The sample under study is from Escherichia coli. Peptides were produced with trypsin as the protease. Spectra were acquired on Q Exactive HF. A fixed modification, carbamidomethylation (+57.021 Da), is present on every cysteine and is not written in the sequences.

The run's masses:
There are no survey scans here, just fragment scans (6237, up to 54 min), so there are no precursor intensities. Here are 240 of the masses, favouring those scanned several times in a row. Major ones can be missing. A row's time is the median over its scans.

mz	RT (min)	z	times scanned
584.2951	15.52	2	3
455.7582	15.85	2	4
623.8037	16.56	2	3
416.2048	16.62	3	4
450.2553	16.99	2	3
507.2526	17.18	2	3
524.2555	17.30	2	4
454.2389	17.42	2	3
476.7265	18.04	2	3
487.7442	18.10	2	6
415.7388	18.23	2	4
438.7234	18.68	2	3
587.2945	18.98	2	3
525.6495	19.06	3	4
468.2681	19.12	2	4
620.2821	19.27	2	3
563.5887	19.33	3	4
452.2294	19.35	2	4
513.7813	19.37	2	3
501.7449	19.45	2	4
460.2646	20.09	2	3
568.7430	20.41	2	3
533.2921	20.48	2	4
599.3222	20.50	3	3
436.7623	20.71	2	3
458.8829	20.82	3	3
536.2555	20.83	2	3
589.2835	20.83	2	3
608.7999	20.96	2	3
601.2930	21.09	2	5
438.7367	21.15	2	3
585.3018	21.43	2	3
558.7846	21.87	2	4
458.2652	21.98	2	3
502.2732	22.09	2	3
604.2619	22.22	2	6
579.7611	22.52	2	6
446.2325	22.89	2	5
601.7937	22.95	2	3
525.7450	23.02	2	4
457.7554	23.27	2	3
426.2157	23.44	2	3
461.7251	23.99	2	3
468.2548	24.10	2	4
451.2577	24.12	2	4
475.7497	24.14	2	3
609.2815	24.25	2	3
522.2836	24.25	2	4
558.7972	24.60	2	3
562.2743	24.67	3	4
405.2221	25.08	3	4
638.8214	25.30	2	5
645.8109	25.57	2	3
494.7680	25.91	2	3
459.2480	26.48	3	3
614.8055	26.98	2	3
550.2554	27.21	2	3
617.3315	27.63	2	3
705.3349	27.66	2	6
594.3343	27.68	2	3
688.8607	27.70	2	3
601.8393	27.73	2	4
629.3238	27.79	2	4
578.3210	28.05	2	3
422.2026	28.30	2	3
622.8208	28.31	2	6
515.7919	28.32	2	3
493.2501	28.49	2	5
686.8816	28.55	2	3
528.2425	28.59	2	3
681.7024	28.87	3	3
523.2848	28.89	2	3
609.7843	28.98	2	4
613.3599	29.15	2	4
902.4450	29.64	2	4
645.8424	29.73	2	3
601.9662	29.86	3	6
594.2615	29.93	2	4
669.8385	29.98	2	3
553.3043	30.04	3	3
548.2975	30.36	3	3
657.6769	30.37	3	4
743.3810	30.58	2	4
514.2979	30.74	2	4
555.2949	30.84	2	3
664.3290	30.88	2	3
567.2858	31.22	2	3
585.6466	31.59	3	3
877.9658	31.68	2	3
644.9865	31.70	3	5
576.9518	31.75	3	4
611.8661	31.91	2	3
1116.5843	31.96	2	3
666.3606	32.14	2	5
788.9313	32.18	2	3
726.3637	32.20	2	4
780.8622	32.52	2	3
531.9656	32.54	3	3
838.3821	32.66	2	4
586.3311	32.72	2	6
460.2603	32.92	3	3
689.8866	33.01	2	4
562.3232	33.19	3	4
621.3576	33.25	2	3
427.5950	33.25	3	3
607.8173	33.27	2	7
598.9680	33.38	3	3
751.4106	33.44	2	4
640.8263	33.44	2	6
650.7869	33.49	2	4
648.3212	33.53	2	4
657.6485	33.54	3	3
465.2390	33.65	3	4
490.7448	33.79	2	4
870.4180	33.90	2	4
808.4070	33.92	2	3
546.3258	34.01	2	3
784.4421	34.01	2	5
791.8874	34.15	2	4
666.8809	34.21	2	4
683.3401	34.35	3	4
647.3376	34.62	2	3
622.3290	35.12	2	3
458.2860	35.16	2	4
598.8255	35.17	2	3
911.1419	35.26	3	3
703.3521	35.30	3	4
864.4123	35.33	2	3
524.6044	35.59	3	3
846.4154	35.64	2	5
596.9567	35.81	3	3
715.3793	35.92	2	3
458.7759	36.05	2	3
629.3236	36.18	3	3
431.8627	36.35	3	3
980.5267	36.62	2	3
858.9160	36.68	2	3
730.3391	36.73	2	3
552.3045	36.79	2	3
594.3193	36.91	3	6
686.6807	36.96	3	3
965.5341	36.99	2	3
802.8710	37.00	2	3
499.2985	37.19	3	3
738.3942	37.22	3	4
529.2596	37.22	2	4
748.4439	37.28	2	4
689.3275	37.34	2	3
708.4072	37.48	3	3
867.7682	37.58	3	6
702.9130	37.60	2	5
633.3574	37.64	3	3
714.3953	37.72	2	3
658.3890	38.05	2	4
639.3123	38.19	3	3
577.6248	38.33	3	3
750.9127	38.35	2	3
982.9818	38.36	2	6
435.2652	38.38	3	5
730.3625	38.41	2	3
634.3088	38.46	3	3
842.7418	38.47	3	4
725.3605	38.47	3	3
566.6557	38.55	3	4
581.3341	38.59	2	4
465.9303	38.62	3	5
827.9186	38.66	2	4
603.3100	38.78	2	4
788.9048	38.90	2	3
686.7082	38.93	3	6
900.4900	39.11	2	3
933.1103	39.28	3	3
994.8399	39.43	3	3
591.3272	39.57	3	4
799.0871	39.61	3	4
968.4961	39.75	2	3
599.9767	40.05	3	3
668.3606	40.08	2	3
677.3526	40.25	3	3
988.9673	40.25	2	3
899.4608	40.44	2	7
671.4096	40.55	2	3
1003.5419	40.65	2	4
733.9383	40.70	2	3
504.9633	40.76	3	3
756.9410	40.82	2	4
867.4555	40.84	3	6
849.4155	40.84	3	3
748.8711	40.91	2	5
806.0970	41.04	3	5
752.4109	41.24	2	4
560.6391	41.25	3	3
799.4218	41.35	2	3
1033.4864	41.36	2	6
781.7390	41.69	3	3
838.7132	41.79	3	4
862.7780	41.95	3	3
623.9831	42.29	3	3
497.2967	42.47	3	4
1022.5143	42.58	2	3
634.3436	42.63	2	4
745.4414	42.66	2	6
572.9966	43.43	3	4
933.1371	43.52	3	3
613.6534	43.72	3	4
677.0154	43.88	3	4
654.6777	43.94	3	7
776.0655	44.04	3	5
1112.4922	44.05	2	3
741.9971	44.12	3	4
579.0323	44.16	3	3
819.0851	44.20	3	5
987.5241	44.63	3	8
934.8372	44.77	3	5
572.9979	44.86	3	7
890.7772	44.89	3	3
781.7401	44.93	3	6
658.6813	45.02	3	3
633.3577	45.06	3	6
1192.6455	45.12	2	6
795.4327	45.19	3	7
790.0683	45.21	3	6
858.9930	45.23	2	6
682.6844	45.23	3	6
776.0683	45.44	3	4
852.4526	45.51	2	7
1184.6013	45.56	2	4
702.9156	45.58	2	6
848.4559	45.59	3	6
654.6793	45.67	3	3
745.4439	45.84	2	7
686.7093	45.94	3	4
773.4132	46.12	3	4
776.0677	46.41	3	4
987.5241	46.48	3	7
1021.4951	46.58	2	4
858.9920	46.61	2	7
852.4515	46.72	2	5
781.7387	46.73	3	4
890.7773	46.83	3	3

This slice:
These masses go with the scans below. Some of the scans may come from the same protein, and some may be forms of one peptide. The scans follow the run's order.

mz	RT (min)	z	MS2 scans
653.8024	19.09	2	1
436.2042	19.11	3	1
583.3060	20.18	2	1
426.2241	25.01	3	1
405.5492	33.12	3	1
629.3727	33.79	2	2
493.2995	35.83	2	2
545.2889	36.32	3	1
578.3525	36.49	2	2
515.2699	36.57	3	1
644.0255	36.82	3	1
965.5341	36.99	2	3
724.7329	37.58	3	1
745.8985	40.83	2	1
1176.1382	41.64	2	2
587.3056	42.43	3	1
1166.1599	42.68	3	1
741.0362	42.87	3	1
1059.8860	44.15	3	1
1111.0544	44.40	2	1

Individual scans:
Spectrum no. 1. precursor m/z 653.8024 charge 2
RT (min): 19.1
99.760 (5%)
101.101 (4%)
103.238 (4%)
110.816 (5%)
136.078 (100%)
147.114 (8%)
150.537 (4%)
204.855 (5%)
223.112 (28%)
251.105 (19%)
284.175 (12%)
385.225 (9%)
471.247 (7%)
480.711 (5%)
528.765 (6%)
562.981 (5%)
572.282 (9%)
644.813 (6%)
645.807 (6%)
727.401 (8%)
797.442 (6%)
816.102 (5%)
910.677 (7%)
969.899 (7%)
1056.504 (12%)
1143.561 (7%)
Rank 1: YSDGSANNLTHK
Confidence in the match: 0.99
From: Ribonucleoside-diphosphate reductase 1 subunit alpha (nrdA, P00452)
Peak annotations: 136.078 immonium Y, 147.114 y1, 223.112 a2, 251.105 b2, 284.175 y2, 385.225 y3, 471.247 y9^2, 528.765 y10^2, 572.282 y11^2, 644.813 p-18^2, 797.442 y7, 1056.504 y10, 1143.561 y11

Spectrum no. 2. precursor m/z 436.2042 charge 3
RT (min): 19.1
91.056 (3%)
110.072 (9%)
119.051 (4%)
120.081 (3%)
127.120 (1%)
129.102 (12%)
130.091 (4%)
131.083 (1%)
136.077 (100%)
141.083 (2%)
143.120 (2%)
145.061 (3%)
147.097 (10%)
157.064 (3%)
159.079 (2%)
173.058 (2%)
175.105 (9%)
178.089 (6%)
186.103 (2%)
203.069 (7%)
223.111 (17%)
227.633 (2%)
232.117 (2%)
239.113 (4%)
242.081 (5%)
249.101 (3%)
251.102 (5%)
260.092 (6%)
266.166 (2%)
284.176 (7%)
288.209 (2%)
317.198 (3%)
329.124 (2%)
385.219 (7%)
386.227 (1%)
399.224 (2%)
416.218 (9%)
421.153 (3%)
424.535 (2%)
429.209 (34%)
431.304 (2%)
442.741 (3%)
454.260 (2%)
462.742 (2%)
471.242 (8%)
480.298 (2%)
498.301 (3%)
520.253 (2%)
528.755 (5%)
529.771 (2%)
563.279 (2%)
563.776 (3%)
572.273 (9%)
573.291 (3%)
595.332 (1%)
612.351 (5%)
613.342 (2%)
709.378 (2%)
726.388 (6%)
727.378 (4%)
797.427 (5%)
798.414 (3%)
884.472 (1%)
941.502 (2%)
Same neutral mass as scan 1, at another charge and at about the same time. The peaks in common include scan 1's b2, y2, y3, y7, y9^2, y10^2 and y11^2.
Rank 1: YSDGSANNLTHK
Confidence in the match: 0.99
From: Ribonucleoside-diphosphate reductase 1 subunit alpha (nrdA, P00452)
Peak annotations: 110.072 immonium H, 129.102 y1-18, 136.077 immonium Y, 145.061 int GS, 223.111 a2, 239.113 int TH, 251.102 b2, 284.176 y2, 385.219 y3, 399.224 y7^2, 442.741 y8^2, 471.242 y9^2, 480.298 y4-18, 498.301 y4, 520.253 y10-17^2, 528.755 y10^2, 572.273 y11^2, 595.332 y5-17, 612.351 y5, 726.388 y6, 797.427 y7, 884.472 y8

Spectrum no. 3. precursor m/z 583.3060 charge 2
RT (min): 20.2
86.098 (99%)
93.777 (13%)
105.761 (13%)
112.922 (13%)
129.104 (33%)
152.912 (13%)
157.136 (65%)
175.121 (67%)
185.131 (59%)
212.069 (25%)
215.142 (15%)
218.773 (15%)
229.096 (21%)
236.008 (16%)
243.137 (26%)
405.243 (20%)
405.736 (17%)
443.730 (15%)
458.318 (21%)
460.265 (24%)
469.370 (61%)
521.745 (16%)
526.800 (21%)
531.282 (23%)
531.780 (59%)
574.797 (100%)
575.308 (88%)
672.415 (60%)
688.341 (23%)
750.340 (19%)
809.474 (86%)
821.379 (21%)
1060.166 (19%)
Rank 1: NNQHDVAIVR
Confidence in the match: 0.90
From: 2-oxoglutarate dehydrogenase E1 component (sucA, P0AFG5)
Peak annotations: 86.098 immonium L/I, 175.121 y1, 212.069 b2-17, 229.096 b2, 460.265 y8-18^2, 574.797 p-17^2, 672.415 y6, 809.474 y7

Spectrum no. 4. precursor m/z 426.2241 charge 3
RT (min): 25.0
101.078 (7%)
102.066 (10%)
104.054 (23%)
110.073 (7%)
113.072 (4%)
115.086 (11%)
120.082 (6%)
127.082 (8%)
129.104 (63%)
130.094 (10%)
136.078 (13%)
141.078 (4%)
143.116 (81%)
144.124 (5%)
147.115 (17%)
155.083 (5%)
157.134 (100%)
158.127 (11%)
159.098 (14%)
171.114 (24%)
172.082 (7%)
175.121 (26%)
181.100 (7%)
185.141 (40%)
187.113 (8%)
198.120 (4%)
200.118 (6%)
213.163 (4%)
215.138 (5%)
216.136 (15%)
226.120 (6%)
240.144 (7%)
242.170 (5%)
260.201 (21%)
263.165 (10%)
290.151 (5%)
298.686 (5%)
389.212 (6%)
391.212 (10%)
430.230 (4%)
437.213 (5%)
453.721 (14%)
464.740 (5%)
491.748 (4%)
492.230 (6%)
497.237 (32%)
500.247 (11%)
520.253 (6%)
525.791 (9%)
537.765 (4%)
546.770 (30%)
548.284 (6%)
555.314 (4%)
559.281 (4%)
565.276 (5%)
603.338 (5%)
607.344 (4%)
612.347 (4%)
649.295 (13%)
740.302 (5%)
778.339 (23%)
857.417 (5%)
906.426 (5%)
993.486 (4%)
Rank 1: AIVSKEEMVDR
Confidence in the match: 0.99
From: 2-methylisocitrate lyase (prpB, P77541)
Peak annotations: 104.054 immonium M, 157.134 a2, 175.121 y1, 290.151 y2, 389.212 y3, 453.721 y7^2, 497.237 y8^2, 520.253 y4, 537.765 y9-18^2, 546.770 y9^2, 649.295 y5, 778.339 y6, 906.426 y7

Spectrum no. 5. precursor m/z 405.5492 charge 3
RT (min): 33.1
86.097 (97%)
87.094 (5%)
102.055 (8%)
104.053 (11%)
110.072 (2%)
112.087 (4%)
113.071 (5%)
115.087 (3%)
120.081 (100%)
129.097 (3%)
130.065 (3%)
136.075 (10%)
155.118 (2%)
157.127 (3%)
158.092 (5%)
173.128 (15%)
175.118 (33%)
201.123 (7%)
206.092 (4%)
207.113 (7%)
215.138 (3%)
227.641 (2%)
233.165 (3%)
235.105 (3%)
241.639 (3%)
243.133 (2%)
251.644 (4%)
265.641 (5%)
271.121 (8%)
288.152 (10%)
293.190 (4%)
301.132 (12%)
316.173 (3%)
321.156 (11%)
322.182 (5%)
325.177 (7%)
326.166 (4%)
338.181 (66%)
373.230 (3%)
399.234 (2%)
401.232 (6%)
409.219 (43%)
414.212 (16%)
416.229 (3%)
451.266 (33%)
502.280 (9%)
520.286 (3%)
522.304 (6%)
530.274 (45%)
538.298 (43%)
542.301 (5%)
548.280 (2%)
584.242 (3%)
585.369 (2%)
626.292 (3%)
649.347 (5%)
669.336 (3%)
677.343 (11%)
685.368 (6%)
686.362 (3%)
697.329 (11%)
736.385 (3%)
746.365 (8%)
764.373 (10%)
Rank 1: MRLEFSIYR
Confidence in the match: 0.99
From: Succinate dehydrogenase iron-sulfur subunit (sdhB, P07014)
Peak annotations: 86.097 immonium L/I, 102.055 immonium E, 104.053 immonium M, 112.087 immonium R-17, 120.081 immonium F, 136.075 immonium Y, 158.092 y1-17, 175.118 y1, 201.123 b3^2, 215.138 int LE-28, 243.133 int LE, 265.641 b4^2, 271.121 b2-17, 288.152 b2, 321.156 y2-17, 338.181 y2, 399.234 int RLE, 401.232 b3, 451.266 y3, 502.280 a4, 520.286 y4-18, 530.274 b4, 538.298 y4, 542.301 y8^2, 649.347 a5, 677.343 b5, 685.368 y5, 736.385 a6, 746.365 b6-18, 764.373 b6

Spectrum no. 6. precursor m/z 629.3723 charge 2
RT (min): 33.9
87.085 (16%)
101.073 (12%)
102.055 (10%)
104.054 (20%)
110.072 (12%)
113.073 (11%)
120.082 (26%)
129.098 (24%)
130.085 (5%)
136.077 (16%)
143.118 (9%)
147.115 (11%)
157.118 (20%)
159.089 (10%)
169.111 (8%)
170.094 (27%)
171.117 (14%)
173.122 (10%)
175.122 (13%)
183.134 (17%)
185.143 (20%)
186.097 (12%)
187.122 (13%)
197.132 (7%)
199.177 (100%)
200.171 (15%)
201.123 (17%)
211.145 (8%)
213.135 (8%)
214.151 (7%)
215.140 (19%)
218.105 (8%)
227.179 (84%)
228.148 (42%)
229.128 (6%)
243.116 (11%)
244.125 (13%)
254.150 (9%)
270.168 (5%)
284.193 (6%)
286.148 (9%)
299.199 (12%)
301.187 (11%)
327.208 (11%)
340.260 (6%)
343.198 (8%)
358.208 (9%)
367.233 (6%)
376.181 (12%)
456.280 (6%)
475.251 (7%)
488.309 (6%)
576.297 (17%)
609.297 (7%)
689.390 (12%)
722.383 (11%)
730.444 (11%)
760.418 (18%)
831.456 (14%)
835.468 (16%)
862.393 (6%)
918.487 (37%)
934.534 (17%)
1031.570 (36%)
Rank 1: ILLSAAITVNDK
Confidence in the match: 0.99
From: Uncharacterized lipoprotein YbaY (ybaY, P77717)
Peak annotations: 130.085 y1-17, 147.115 y1, 199.177 a2, 244.125 y2-18, 340.260 b3, 343.198 int LSAA, 376.181 y3, 475.251 y4, 576.297 y5, 689.390 y6, 760.418 y7, 831.456 y8, 918.487 y9, 1031.570 y10

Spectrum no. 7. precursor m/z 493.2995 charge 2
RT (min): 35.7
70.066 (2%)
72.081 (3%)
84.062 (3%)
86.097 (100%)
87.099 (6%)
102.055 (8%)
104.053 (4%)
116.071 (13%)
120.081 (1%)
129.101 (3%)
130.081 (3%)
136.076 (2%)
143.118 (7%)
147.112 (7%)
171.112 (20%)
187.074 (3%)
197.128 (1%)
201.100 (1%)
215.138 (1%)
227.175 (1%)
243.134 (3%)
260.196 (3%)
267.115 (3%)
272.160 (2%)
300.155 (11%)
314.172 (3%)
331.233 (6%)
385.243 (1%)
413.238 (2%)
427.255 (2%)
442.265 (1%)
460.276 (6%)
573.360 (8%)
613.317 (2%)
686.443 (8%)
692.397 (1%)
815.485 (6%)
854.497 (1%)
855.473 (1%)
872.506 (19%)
Rank 1: LGELLEALK
Confidence in the match: 0.99
From: 2-oxoglutarate dehydrogenase E1 component (sucA, P0AFG5)
Peak annotations: 86.097 immonium L/I, 87.099 immonium L/I M+1, 102.055 immonium E, 129.101 y1-18, 143.118 a2, 147.112 y1, 171.112 b2, 215.138 int EL-28, 227.175 int LL, 243.134 int EL, 260.196 y2, 272.160 a3, 300.155 b3, 314.172 int LEA, 331.233 y3, 385.243 a4, 413.238 b4, 427.255 int LLEA, 442.265 y4-18, 460.276 y4, 573.360 y5, 686.443 y6, 815.485 y7, 854.497 y8-18, 855.473 y8-17, 872.506 y8

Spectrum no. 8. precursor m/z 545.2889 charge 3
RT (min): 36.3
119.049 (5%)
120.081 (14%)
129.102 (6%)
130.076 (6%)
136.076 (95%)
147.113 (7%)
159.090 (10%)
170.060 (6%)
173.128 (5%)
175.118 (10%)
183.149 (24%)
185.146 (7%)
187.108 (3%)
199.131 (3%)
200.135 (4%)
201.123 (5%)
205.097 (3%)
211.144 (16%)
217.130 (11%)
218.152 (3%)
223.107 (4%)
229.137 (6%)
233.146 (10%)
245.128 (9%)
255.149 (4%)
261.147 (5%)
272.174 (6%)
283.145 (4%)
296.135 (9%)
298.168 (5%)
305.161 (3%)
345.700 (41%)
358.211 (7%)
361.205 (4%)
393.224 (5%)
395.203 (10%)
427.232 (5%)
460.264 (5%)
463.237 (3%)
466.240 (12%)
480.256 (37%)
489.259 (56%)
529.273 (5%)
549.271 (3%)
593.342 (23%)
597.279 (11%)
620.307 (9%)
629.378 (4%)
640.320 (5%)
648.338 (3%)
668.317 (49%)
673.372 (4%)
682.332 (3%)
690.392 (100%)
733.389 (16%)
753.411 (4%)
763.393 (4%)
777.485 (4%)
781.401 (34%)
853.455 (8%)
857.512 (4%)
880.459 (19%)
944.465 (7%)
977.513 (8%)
Rank 1: SAHVAMALYPLSAFR
Confidence in the match: 0.99
From: 2-methylisocitrate lyase (prpB, P77541)
Peak annotations: 120.081 immonium F, 136.076 immonium Y, 173.128 int LS-28, 175.118 y1, 201.123 int LS, 296.135 b3, 305.161 y2-17, 345.700 y6^2, 393.224 y3, 395.203 b4, 427.232 y7^2, 466.240 b5, 480.256 y4, 593.342 y5, 597.279 b6, 640.320 a7, 668.317 b7, 673.372 y6-17, 690.392 y6, 753.411 a8, 763.393 b8-18, 781.401 b8, 853.455 y7, 944.465 b9
Apparently also in the isolation window: LPFICELAK, charge 2, m/z 545.80; its peaks: 147.113 y1, 211.144 b2, 358.211 b3, 620.307 y5, 733.389 y6, 880.459 y7, 977.513 y8

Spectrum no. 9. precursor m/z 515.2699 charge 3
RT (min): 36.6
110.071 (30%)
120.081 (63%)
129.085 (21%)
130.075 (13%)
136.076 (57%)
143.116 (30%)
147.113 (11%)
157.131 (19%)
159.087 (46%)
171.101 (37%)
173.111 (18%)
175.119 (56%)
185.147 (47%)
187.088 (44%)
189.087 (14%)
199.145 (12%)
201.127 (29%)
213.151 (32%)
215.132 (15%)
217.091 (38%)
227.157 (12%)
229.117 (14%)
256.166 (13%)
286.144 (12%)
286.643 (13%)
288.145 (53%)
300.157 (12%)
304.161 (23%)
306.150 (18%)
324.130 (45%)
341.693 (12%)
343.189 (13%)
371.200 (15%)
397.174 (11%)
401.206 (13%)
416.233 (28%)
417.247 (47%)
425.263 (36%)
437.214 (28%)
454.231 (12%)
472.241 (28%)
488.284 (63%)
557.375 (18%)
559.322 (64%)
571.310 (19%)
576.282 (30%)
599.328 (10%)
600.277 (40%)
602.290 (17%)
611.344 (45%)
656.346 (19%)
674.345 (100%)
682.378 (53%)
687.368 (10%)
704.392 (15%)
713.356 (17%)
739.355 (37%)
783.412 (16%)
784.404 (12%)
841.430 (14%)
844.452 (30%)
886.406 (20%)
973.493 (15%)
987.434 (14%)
Rank 1: TDALAVEGLDAAIER
Confidence in the match: 0.99
From: 2-methylisocitrate lyase (prpB, P77541)
Peak annotations: 175.119 y1, 189.087 a2, 256.166 int ALA, 300.157 int DAL, 304.161 y2, 401.206 b4, 417.247 y3, 454.231 b5-18, 472.241 b5, 488.284 y4, 559.322 y5, 571.310 b6, 656.346 y6-18, 674.345 y6, 713.356 y14-17^2, 739.355 b8-18, 844.452 y8, 973.493 y9

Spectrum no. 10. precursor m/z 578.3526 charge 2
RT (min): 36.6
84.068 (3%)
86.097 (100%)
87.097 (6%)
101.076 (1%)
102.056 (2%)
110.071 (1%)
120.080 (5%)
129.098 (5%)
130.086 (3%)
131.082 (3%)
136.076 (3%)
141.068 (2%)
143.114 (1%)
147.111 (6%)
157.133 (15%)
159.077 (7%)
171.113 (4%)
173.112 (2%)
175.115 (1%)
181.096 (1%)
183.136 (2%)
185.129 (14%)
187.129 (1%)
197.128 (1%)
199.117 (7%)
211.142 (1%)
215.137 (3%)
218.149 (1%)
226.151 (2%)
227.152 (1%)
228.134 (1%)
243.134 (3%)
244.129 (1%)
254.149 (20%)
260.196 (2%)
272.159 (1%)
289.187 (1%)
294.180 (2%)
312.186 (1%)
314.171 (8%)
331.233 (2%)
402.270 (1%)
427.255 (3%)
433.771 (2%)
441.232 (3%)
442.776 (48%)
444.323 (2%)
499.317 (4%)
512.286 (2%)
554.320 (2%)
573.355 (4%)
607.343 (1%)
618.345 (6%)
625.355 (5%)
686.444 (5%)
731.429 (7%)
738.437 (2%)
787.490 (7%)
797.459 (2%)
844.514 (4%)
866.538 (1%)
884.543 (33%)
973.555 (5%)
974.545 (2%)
Rank 1: ASLPTIELALK
Confidence in the match: 0.99
From: Phosphoglycerate kinase (pgk, Q8XD03)
Peak annotations: 86.097 immonium L/I, 102.056 immonium E, 130.086 y1-17, 131.082 a2, 141.068 b2-18, 147.111 y1, 157.133 int LA-28, 159.077 b2, 185.129 int LA, 197.128 int TI-18, 211.142 int LP, 215.137 int TI, 243.134 int IE, 254.149 b3-18, 260.196 y2, 272.159 b3, 314.171 int ELA, 331.233 y3, 427.255 int IELA, 433.771 y8-18^2, 441.232 int PTIE, 442.776 y8^2, 499.317 y9^2, 554.320 int PTIEL, 573.355 y5, 625.355 int PTIELA, 686.444 y6, 787.490 y7, 866.538 y8-18, 884.543 y8

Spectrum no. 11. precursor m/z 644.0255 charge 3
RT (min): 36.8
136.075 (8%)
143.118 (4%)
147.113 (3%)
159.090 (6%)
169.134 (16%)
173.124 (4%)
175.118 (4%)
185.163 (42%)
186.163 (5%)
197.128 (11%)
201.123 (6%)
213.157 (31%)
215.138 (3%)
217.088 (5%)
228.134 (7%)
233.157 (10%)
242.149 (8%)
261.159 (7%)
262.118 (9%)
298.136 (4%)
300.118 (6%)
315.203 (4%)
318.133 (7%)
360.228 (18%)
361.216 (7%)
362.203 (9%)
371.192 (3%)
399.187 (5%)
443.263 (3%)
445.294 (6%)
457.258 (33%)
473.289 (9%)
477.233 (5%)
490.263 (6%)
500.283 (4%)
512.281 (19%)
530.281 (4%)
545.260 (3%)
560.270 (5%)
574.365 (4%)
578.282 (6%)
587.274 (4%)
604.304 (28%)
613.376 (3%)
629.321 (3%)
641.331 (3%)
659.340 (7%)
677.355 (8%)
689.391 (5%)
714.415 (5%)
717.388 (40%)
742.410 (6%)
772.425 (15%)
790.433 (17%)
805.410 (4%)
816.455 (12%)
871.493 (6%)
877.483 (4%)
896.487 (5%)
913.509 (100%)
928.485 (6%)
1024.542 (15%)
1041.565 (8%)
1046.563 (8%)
Rank 1: LVFITDTVQPVINQGGTK
Confidence in the match: 0.99
From: Uncharacterized lipoprotein YbaY (ybaY, P77717)
Peak annotations: 147.113 y1, 169.134 int PV-28, 185.163 a2, 197.128 int PV, 201.123 int TV, 213.157 b2, 215.138 int IT, 228.134 int VQ, 261.159 int FI, 360.228 b3, 362.203 y4, 457.258 y9^2, 477.233 int FITD, 490.263 y5, 512.281 y10-18^2, 587.274 y6-17, 604.304 y6, 689.391 b6, 717.388 y7, 772.425 b7-18, 790.433 b7, 816.455 y8, 871.493 b8-18, 896.487 y9-17, 913.509 y9, 1024.542 y10-17, 1041.565 y10

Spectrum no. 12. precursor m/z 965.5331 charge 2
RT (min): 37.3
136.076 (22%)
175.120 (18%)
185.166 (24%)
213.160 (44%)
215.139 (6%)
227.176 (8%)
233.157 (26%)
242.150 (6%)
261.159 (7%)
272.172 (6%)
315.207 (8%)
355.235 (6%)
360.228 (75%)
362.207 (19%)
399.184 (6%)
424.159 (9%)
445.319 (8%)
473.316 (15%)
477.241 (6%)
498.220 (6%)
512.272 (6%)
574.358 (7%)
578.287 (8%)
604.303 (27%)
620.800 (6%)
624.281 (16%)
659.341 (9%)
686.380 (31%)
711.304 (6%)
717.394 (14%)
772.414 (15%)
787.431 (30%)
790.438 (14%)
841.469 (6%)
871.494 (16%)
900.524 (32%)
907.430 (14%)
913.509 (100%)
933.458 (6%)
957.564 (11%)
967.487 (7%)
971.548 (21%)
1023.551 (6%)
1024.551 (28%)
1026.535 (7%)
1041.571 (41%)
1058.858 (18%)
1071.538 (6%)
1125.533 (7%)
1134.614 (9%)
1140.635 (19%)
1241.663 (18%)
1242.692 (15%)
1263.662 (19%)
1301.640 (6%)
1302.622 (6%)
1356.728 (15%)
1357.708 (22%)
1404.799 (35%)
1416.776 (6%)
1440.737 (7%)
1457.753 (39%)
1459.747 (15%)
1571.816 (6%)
Same neutral mass as scan 11, in a different charge state and at about the same time. Shared peaks include that scan's b2, b3, b7, y4, y6, y7, y9 and y10.
Rank 1: LVFITDTVQPVINQGGTK
Confidence in the match: 0.99
From: Uncharacterized lipoprotein YbaY (ybaY, P77717)
Peak annotations: 185.166 a2, 213.160 b2, 215.139 int IT, 261.159 int FI, 360.228 b3, 362.207 y4, 445.319 a4, 473.316 b4, 574.358 b5, 604.303 y6, 717.394 y7, 772.414 b7-18, 790.438 b7, 871.494 b8-18, 913.509 y9, 1023.551 y10-18, 1024.551 y10-17, 1041.571 y10, 1140.635 y11, 1241.663 y12, 1356.728 y13, 1440.737 y14-17, 1457.753 y14

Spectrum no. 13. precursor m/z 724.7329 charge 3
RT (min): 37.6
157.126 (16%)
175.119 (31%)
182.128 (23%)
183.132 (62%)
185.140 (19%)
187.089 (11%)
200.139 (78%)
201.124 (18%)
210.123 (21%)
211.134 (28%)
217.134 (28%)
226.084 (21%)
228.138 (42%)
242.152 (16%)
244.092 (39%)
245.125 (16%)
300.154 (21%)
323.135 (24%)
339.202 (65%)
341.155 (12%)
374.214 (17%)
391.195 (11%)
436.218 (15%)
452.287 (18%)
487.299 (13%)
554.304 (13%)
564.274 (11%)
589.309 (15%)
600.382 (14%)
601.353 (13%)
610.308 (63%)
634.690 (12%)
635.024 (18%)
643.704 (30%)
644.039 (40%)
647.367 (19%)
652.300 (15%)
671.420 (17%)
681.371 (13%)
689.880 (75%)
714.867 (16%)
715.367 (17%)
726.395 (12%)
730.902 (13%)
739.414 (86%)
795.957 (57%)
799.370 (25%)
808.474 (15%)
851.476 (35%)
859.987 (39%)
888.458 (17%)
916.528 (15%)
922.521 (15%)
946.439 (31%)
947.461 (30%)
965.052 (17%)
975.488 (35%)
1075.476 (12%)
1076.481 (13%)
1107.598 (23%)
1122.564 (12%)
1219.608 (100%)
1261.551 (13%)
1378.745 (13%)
Rank 1: ENPLQIVGTINANHALLAQR
Confidence in the match: 0.99
From: 2-methylisocitrate lyase (prpB, P77541)
Peak annotations: 175.119 y1, 226.084 b2-18, 244.092 b2, 323.135 b3-18, 339.202 int PLQ, 374.214 y3, 436.218 b4-18, 452.287 int PLQI, 487.299 y4, 554.304 y10^2, 564.274 b5-18, 600.382 y5, 643.704 y18^3, 644.039 y18^3 M+1, 671.420 y6, 681.371 y13-17^2, 689.880 y13^2, 730.902 y14-17^2, 739.414 y14^2, 795.957 y15^2, 808.474 y7, 859.987 y16^2, 916.528 y17^2, 922.521 y8, 965.052 y18^2, 1107.598 y10, 1378.745 y13
Apparently also in the isolation window: LADAEFFFNTDR, charge 2, m/z 723.34; its peaks: 300.154 b3, 391.195 y3, 652.300 y5, 799.370 y6, 946.439 y7, 1075.476 y8, 1261.551 y10

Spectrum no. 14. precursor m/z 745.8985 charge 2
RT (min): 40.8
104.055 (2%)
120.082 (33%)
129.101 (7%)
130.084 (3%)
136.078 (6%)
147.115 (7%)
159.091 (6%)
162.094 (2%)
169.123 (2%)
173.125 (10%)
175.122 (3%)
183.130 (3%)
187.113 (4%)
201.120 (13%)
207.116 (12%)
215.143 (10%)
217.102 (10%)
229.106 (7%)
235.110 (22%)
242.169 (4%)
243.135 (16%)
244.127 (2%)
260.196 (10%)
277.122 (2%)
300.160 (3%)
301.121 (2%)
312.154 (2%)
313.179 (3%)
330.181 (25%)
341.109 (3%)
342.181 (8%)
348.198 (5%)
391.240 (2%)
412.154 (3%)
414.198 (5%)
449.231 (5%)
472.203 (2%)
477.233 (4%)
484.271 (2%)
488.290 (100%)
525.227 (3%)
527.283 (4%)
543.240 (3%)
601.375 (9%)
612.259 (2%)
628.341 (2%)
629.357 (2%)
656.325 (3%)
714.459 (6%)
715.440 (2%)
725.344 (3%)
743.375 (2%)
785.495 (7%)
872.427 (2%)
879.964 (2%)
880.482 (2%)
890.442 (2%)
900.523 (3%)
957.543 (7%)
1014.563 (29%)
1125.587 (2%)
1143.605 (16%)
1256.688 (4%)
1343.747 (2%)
Rank 1: FSLEGGDALIPMLK
Confidence in the match: 0.99
From: 2-oxoglutarate dehydrogenase E1 component (sucA, P0AFG5)
Peak annotations: 104.055 immonium M, 120.082 immonium F, 129.101 y1-18, 130.084 y1-17, 147.115 y1, 207.116 a2, 235.110 b2, 243.135 int LE, 260.196 y2, 330.181 b3-18, 348.198 b3, 391.240 y3, 477.233 b4, 488.290 y4, 601.375 y5, 714.459 y6, 785.495 y7, 872.427 b9-18, 890.442 b9, 900.523 y8, 957.543 y9, 1014.563 y10, 1125.587 y11-18, 1143.605 y11, 1256.688 y12, 1343.747 y13

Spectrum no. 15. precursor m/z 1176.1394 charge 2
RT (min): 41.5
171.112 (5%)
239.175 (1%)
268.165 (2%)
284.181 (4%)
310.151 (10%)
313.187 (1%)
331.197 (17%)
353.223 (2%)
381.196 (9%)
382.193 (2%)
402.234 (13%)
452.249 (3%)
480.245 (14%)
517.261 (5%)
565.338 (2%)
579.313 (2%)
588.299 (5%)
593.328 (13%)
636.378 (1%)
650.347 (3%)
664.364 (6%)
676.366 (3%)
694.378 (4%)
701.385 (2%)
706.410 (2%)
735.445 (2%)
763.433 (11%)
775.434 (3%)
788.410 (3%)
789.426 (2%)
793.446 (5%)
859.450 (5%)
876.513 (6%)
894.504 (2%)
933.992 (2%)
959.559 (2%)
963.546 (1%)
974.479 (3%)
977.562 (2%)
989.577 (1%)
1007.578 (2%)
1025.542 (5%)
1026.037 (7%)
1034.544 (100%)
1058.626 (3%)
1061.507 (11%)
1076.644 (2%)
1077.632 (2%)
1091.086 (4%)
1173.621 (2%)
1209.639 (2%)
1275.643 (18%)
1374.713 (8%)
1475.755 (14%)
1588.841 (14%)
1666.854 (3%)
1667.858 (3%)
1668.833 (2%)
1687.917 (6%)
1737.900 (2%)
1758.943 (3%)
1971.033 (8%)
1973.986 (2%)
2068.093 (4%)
Rank 1: VALPPDAVLTVTLSDASLADAPSK
Confidence in the match: 0.99
From: Uncharacterized lipoprotein YbaY (ybaY, P77717)
Peak annotations: 171.112 b2, 313.187 y3-18, 331.197 y3, 402.234 y4, 480.245 int PPDAV, 517.261 y5, 565.338 a6, 588.299 y6, 593.328 b6, 664.364 b7, 701.385 y7, 763.433 b8, 788.410 y8, 859.450 y9, 876.513 b9, 959.559 b10-18, 974.479 y10, 977.562 b10, 1025.542 y21-18^2, 1026.037 y21-17^2, 1034.544 y21^2, 1058.626 b11-18, 1061.507 y11, 1076.644 b11, 1091.086 y22^2, 1275.643 y13, 1374.713 y14, 1475.755 y15, 1588.841 y16, 1687.917 y17, 1758.943 y18, 1971.033 y20, 2068.093 y21

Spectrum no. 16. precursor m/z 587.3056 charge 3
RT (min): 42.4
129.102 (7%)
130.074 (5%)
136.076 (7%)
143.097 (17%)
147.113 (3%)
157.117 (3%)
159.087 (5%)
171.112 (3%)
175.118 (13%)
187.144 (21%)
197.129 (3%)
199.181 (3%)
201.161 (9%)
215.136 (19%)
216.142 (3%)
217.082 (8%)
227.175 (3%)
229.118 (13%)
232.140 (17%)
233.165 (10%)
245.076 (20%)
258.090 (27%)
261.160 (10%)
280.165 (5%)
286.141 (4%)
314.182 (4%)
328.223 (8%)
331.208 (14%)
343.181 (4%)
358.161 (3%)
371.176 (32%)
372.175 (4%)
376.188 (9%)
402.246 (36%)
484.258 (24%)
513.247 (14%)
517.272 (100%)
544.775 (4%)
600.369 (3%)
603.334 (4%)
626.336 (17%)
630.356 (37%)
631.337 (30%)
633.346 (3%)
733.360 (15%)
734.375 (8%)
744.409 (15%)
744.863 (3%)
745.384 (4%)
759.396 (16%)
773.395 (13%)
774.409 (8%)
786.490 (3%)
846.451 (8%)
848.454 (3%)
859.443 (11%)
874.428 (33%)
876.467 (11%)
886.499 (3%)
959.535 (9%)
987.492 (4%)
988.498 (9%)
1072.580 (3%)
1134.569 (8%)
Rank 1: AAPCIIFIDEIDAVGR
Confidence in the match: 0.99
From: ATP-dependent zinc metalloprotease FtsH (ftsH, Q8X9L0)
Peak annotations: 171.112 int AV, 175.118 y1, 199.181 int II-28, 217.082 int DE-28, 227.175 int II, 229.118 int ID, 232.140 y2, 233.165 int IF-28, 245.076 int DE, 258.090 int PC, 261.160 int IF, 286.141 int DAV, 314.182 y3-17, 331.208 y3, 358.161 int IDE, 371.176 int PCI, 376.188 int FID, 402.246 y4, 484.258 int PCII, 513.247 b5, 517.272 y5, 626.336 b6, 630.356 y6, 744.409 int PCIIFI, 759.396 y7, 773.395 b7, 874.428 y8, 987.492 y9, 1134.569 y10
Apparently also in the isolation window: TLLLTFFYR, charge 2, m/z 587.34; its peaks: 328.223 b3, 733.360 y5, 846.451 y6, 959.535 y7

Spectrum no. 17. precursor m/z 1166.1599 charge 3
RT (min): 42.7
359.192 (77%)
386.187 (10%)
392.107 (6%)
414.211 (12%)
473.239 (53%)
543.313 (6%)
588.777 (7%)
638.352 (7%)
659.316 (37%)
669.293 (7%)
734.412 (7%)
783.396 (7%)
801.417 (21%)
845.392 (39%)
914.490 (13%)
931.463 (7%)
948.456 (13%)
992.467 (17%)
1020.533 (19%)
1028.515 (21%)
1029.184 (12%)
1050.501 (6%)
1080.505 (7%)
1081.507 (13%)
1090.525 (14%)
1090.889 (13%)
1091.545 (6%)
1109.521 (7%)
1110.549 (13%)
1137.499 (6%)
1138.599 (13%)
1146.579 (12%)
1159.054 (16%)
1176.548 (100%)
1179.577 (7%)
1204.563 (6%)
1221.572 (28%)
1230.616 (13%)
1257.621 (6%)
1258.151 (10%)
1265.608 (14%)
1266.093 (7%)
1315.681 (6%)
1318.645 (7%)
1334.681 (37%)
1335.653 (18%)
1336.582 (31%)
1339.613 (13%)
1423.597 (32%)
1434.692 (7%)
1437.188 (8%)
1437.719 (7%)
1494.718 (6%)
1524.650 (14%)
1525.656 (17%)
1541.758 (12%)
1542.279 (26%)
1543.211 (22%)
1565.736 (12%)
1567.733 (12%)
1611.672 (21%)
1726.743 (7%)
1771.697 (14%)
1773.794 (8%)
Rank 1: EKLDGLYECILCACCSTSCPSFWWNPDK
Confidence in the match: 0.99
From: Succinate dehydrogenase iron-sulfur subunit (sdhB, P07014)
Peak annotations: 359.192 y3, 392.107 int CAC, 473.239 y4, 588.777 y9^2, 638.352 b6-18, 659.316 y5, 801.417 b7-18, 845.392 y6, 948.456 b8, 992.467 y7, 1176.548 y9, 1204.563 b10-17, 1221.572 b10, 1334.681 b11, 1336.582 y10, 1423.597 y11, 1494.718 b12, 1524.650 y12, 1525.656 y12 M+1, 1565.736 b13, 1611.672 y13, 1771.697 y14

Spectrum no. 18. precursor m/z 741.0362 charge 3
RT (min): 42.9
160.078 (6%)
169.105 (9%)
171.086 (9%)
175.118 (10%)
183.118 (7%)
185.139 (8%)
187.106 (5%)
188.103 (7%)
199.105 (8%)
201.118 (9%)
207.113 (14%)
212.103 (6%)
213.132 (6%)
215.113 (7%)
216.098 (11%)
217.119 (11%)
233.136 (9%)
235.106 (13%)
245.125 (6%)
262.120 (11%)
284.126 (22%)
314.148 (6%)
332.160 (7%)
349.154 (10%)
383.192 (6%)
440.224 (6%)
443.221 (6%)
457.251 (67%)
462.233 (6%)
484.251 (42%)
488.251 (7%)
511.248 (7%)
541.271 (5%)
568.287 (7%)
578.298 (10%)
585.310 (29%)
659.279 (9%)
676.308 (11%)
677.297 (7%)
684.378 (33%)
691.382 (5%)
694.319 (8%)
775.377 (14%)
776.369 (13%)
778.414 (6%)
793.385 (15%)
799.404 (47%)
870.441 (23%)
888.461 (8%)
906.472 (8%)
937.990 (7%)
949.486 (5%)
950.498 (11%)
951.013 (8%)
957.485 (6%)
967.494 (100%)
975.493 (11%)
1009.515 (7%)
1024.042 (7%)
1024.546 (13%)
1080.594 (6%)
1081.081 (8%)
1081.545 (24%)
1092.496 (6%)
Rank 1: QSPFSFVLSFNPADVQPNAR
Confidence in the match: 0.99
From: Uncharacterized lipoprotein YbaY (ybaY, P77717)
Peak annotations: 175.118 y1, 188.103 a2, 207.113 int FS-28, 212.103 int NP, 216.098 b2, 235.106 int FS, 262.120 int FN, 284.126 int PAD, 314.148 int SPF-18, 332.160 int SPF, 383.192 int PADV, 440.224 y4-17, 457.251 y4, 462.233 int LSFN, 484.251 y9^2, 511.248 int PADVQ, 541.271 y10^2, 568.287 y5-17, 578.298 int PFSFV, 585.310 y5, 676.308 b6-18, 677.297 b6-17, 684.378 y6, 691.382 int PFSFVL, 694.319 b6, 775.377 b7-18, 793.385 b7, 799.404 y7, 870.441 y8, 888.461 b8-18, 906.472 b8, 949.486 y9-18, 967.494 y9, 975.493 b9-18, 1081.545 y10

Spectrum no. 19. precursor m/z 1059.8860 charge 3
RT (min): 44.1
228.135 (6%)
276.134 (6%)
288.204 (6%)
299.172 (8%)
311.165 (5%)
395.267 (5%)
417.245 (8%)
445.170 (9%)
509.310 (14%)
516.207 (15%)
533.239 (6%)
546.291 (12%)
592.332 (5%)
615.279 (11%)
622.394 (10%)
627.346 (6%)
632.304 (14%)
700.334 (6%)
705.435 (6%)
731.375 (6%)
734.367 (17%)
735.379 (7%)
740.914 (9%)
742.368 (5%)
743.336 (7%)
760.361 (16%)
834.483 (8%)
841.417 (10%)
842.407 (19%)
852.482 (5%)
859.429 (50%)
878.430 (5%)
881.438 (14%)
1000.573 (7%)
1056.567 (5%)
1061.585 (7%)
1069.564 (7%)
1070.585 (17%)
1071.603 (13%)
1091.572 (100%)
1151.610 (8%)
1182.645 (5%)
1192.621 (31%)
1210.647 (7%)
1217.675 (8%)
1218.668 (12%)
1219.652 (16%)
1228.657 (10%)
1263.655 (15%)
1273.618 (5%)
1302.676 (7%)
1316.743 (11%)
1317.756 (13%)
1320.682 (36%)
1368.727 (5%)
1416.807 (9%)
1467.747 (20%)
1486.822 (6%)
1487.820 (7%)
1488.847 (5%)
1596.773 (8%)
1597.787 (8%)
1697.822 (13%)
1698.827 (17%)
Rank 1: QFADAVQVPILANITEFGATPLFTTDELR
Confidence in the match: 0.99
From: 2-methylisocitrate lyase (prpB, P77541)
Peak annotations: 228.135 int VQ, 276.134 b2, 288.204 y2, 299.172 int AVQ, 395.267 int PILA, 417.245 y3, 445.170 b4-17, 509.310 int PILAN, 516.207 b5-17, 533.239 b5, 546.291 y9^2, 615.279 b6-17, 622.394 int PILANI, 632.304 b6, 734.367 y6, 743.336 b7-17, 760.361 b7, 841.417 b8-18, 842.407 b8-17, 859.429 b8, 881.438 y7, 1069.564 b10, 1091.572 y9, 1151.610 y21-17^2, 1182.645 b11, 1192.621 y10, 1263.655 y11, 1302.676 y12-18, 1320.682 y12, 1467.747 y13, 1697.822 y15, 1698.827 y15 M+1

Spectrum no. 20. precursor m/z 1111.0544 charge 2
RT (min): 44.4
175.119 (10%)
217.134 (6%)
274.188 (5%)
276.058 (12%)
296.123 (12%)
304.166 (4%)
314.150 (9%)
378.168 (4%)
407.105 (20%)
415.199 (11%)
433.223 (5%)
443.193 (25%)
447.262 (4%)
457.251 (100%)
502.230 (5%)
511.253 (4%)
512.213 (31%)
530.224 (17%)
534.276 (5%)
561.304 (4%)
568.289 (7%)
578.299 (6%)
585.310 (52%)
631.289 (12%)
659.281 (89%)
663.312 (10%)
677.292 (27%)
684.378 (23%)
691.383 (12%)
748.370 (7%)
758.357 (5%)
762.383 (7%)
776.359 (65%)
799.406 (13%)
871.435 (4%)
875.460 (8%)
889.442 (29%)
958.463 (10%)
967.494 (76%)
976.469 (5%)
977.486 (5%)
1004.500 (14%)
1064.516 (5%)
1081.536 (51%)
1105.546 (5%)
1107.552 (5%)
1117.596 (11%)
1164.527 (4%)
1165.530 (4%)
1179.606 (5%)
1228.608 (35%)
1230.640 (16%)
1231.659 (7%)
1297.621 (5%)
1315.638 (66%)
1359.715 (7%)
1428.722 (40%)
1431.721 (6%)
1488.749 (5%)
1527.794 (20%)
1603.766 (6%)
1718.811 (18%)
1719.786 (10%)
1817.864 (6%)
Same neutral mass as scan 18, at another charge, but 2 min later. Recurring here: that scan's y1, y4, y5, y6, y7, y9 and y10.
Rank 1: QSPFSFVLSFNPADVQPNAR
Confidence in the match: 0.99
From: Uncharacterized lipoprotein YbaY (ybaY, P77717)
Peak annotations: 175.119 y1, 296.123 b3-17, 443.193 b4-17, 447.262 int SFVL, 457.251 y4, 511.253 int PADVQ, 530.224 b5-17, 578.299 int PFSFV, 585.310 y5, 677.292 b6-17, 684.378 y6, 691.383 int PFSFVL, 776.359 b7-17, 799.406 y7, 889.442 b8-17, 967.494 y9, 976.469 b9-17, 1064.516 y10-17, 1081.536 y10, 1228.608 y11, 1297.621 y12-18, 1315.638 y12, 1428.722 y13, 1527.794 y14

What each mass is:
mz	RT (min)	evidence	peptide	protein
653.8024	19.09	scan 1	YSDGSANNLTHK	nrdA
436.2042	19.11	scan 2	YSDGSANNLTHK	nrdA
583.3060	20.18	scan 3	NNQHDVAIVR	sucA
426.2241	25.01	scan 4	AIVSKEEMVDR	prpB
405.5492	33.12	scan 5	MRLEFSIYR	sdhB
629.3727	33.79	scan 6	ILLSAAITVNDK	ybaY
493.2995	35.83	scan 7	LGELLEALK	sucA
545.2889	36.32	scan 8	SAHVAMALYPLSAFR	prpB
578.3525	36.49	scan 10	ASLPTIELALK	pgk
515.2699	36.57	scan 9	TDALAVEGLDAAIER	prpB
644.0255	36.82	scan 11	LVFITDTVQPVINQGGTK	ybaY
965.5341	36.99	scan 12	LVFITDTVQPVINQGGTK	ybaY
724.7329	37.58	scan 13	ENPLQIVGTINANHALLAQR	prpB
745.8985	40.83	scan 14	FSLEGGDALIPMLK	sucA
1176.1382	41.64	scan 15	VALPPDAVLTVTLSDASLADAPSK	ybaY
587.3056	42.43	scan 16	AAPCIIFIDEIDAVGR	ftsH
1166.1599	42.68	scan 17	EKLDGLYECILCACCSTSCPSFWWNPDK	sdhB
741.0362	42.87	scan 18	QSPFSFVLSFNPADVQPNAR	ybaY
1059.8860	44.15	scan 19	QFADAVQVPILANITEFGATPLFTTDELR	prpB
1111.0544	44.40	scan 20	QSPFSFVLSFNPADVQPNAR	ybaY

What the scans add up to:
- Scans 3, 7 and 14: 3 peptides of 2-oxoglutarate dehydrogenase E1 component (sucA, P0AFG5). These scans cover residues 153-161, 227-240 and 835-844 of its 933 residues.
- Scans 4, 8, 9, 13 and 19: 5 peptides of 2-methylisocitrate lyase (prpB, P77541). These scans cover residues 17-36, 130-140, 159-173 and 198-241 of its 296 residues.
- Scans 5 and 17: 2 peptides of Succinate dehydrogenase iron-sulfur subunit (sdhB, P07014). These scans cover residues 1-9 and 141-168 of its 238 residues.
- Scans 6, 11, 12, 15, 18 and 20: 4 peptides of Uncharacterized lipoprotein YbaY (ybaY, P77717). These scans cover residues 60-83 and 96-145 of its 190 residues.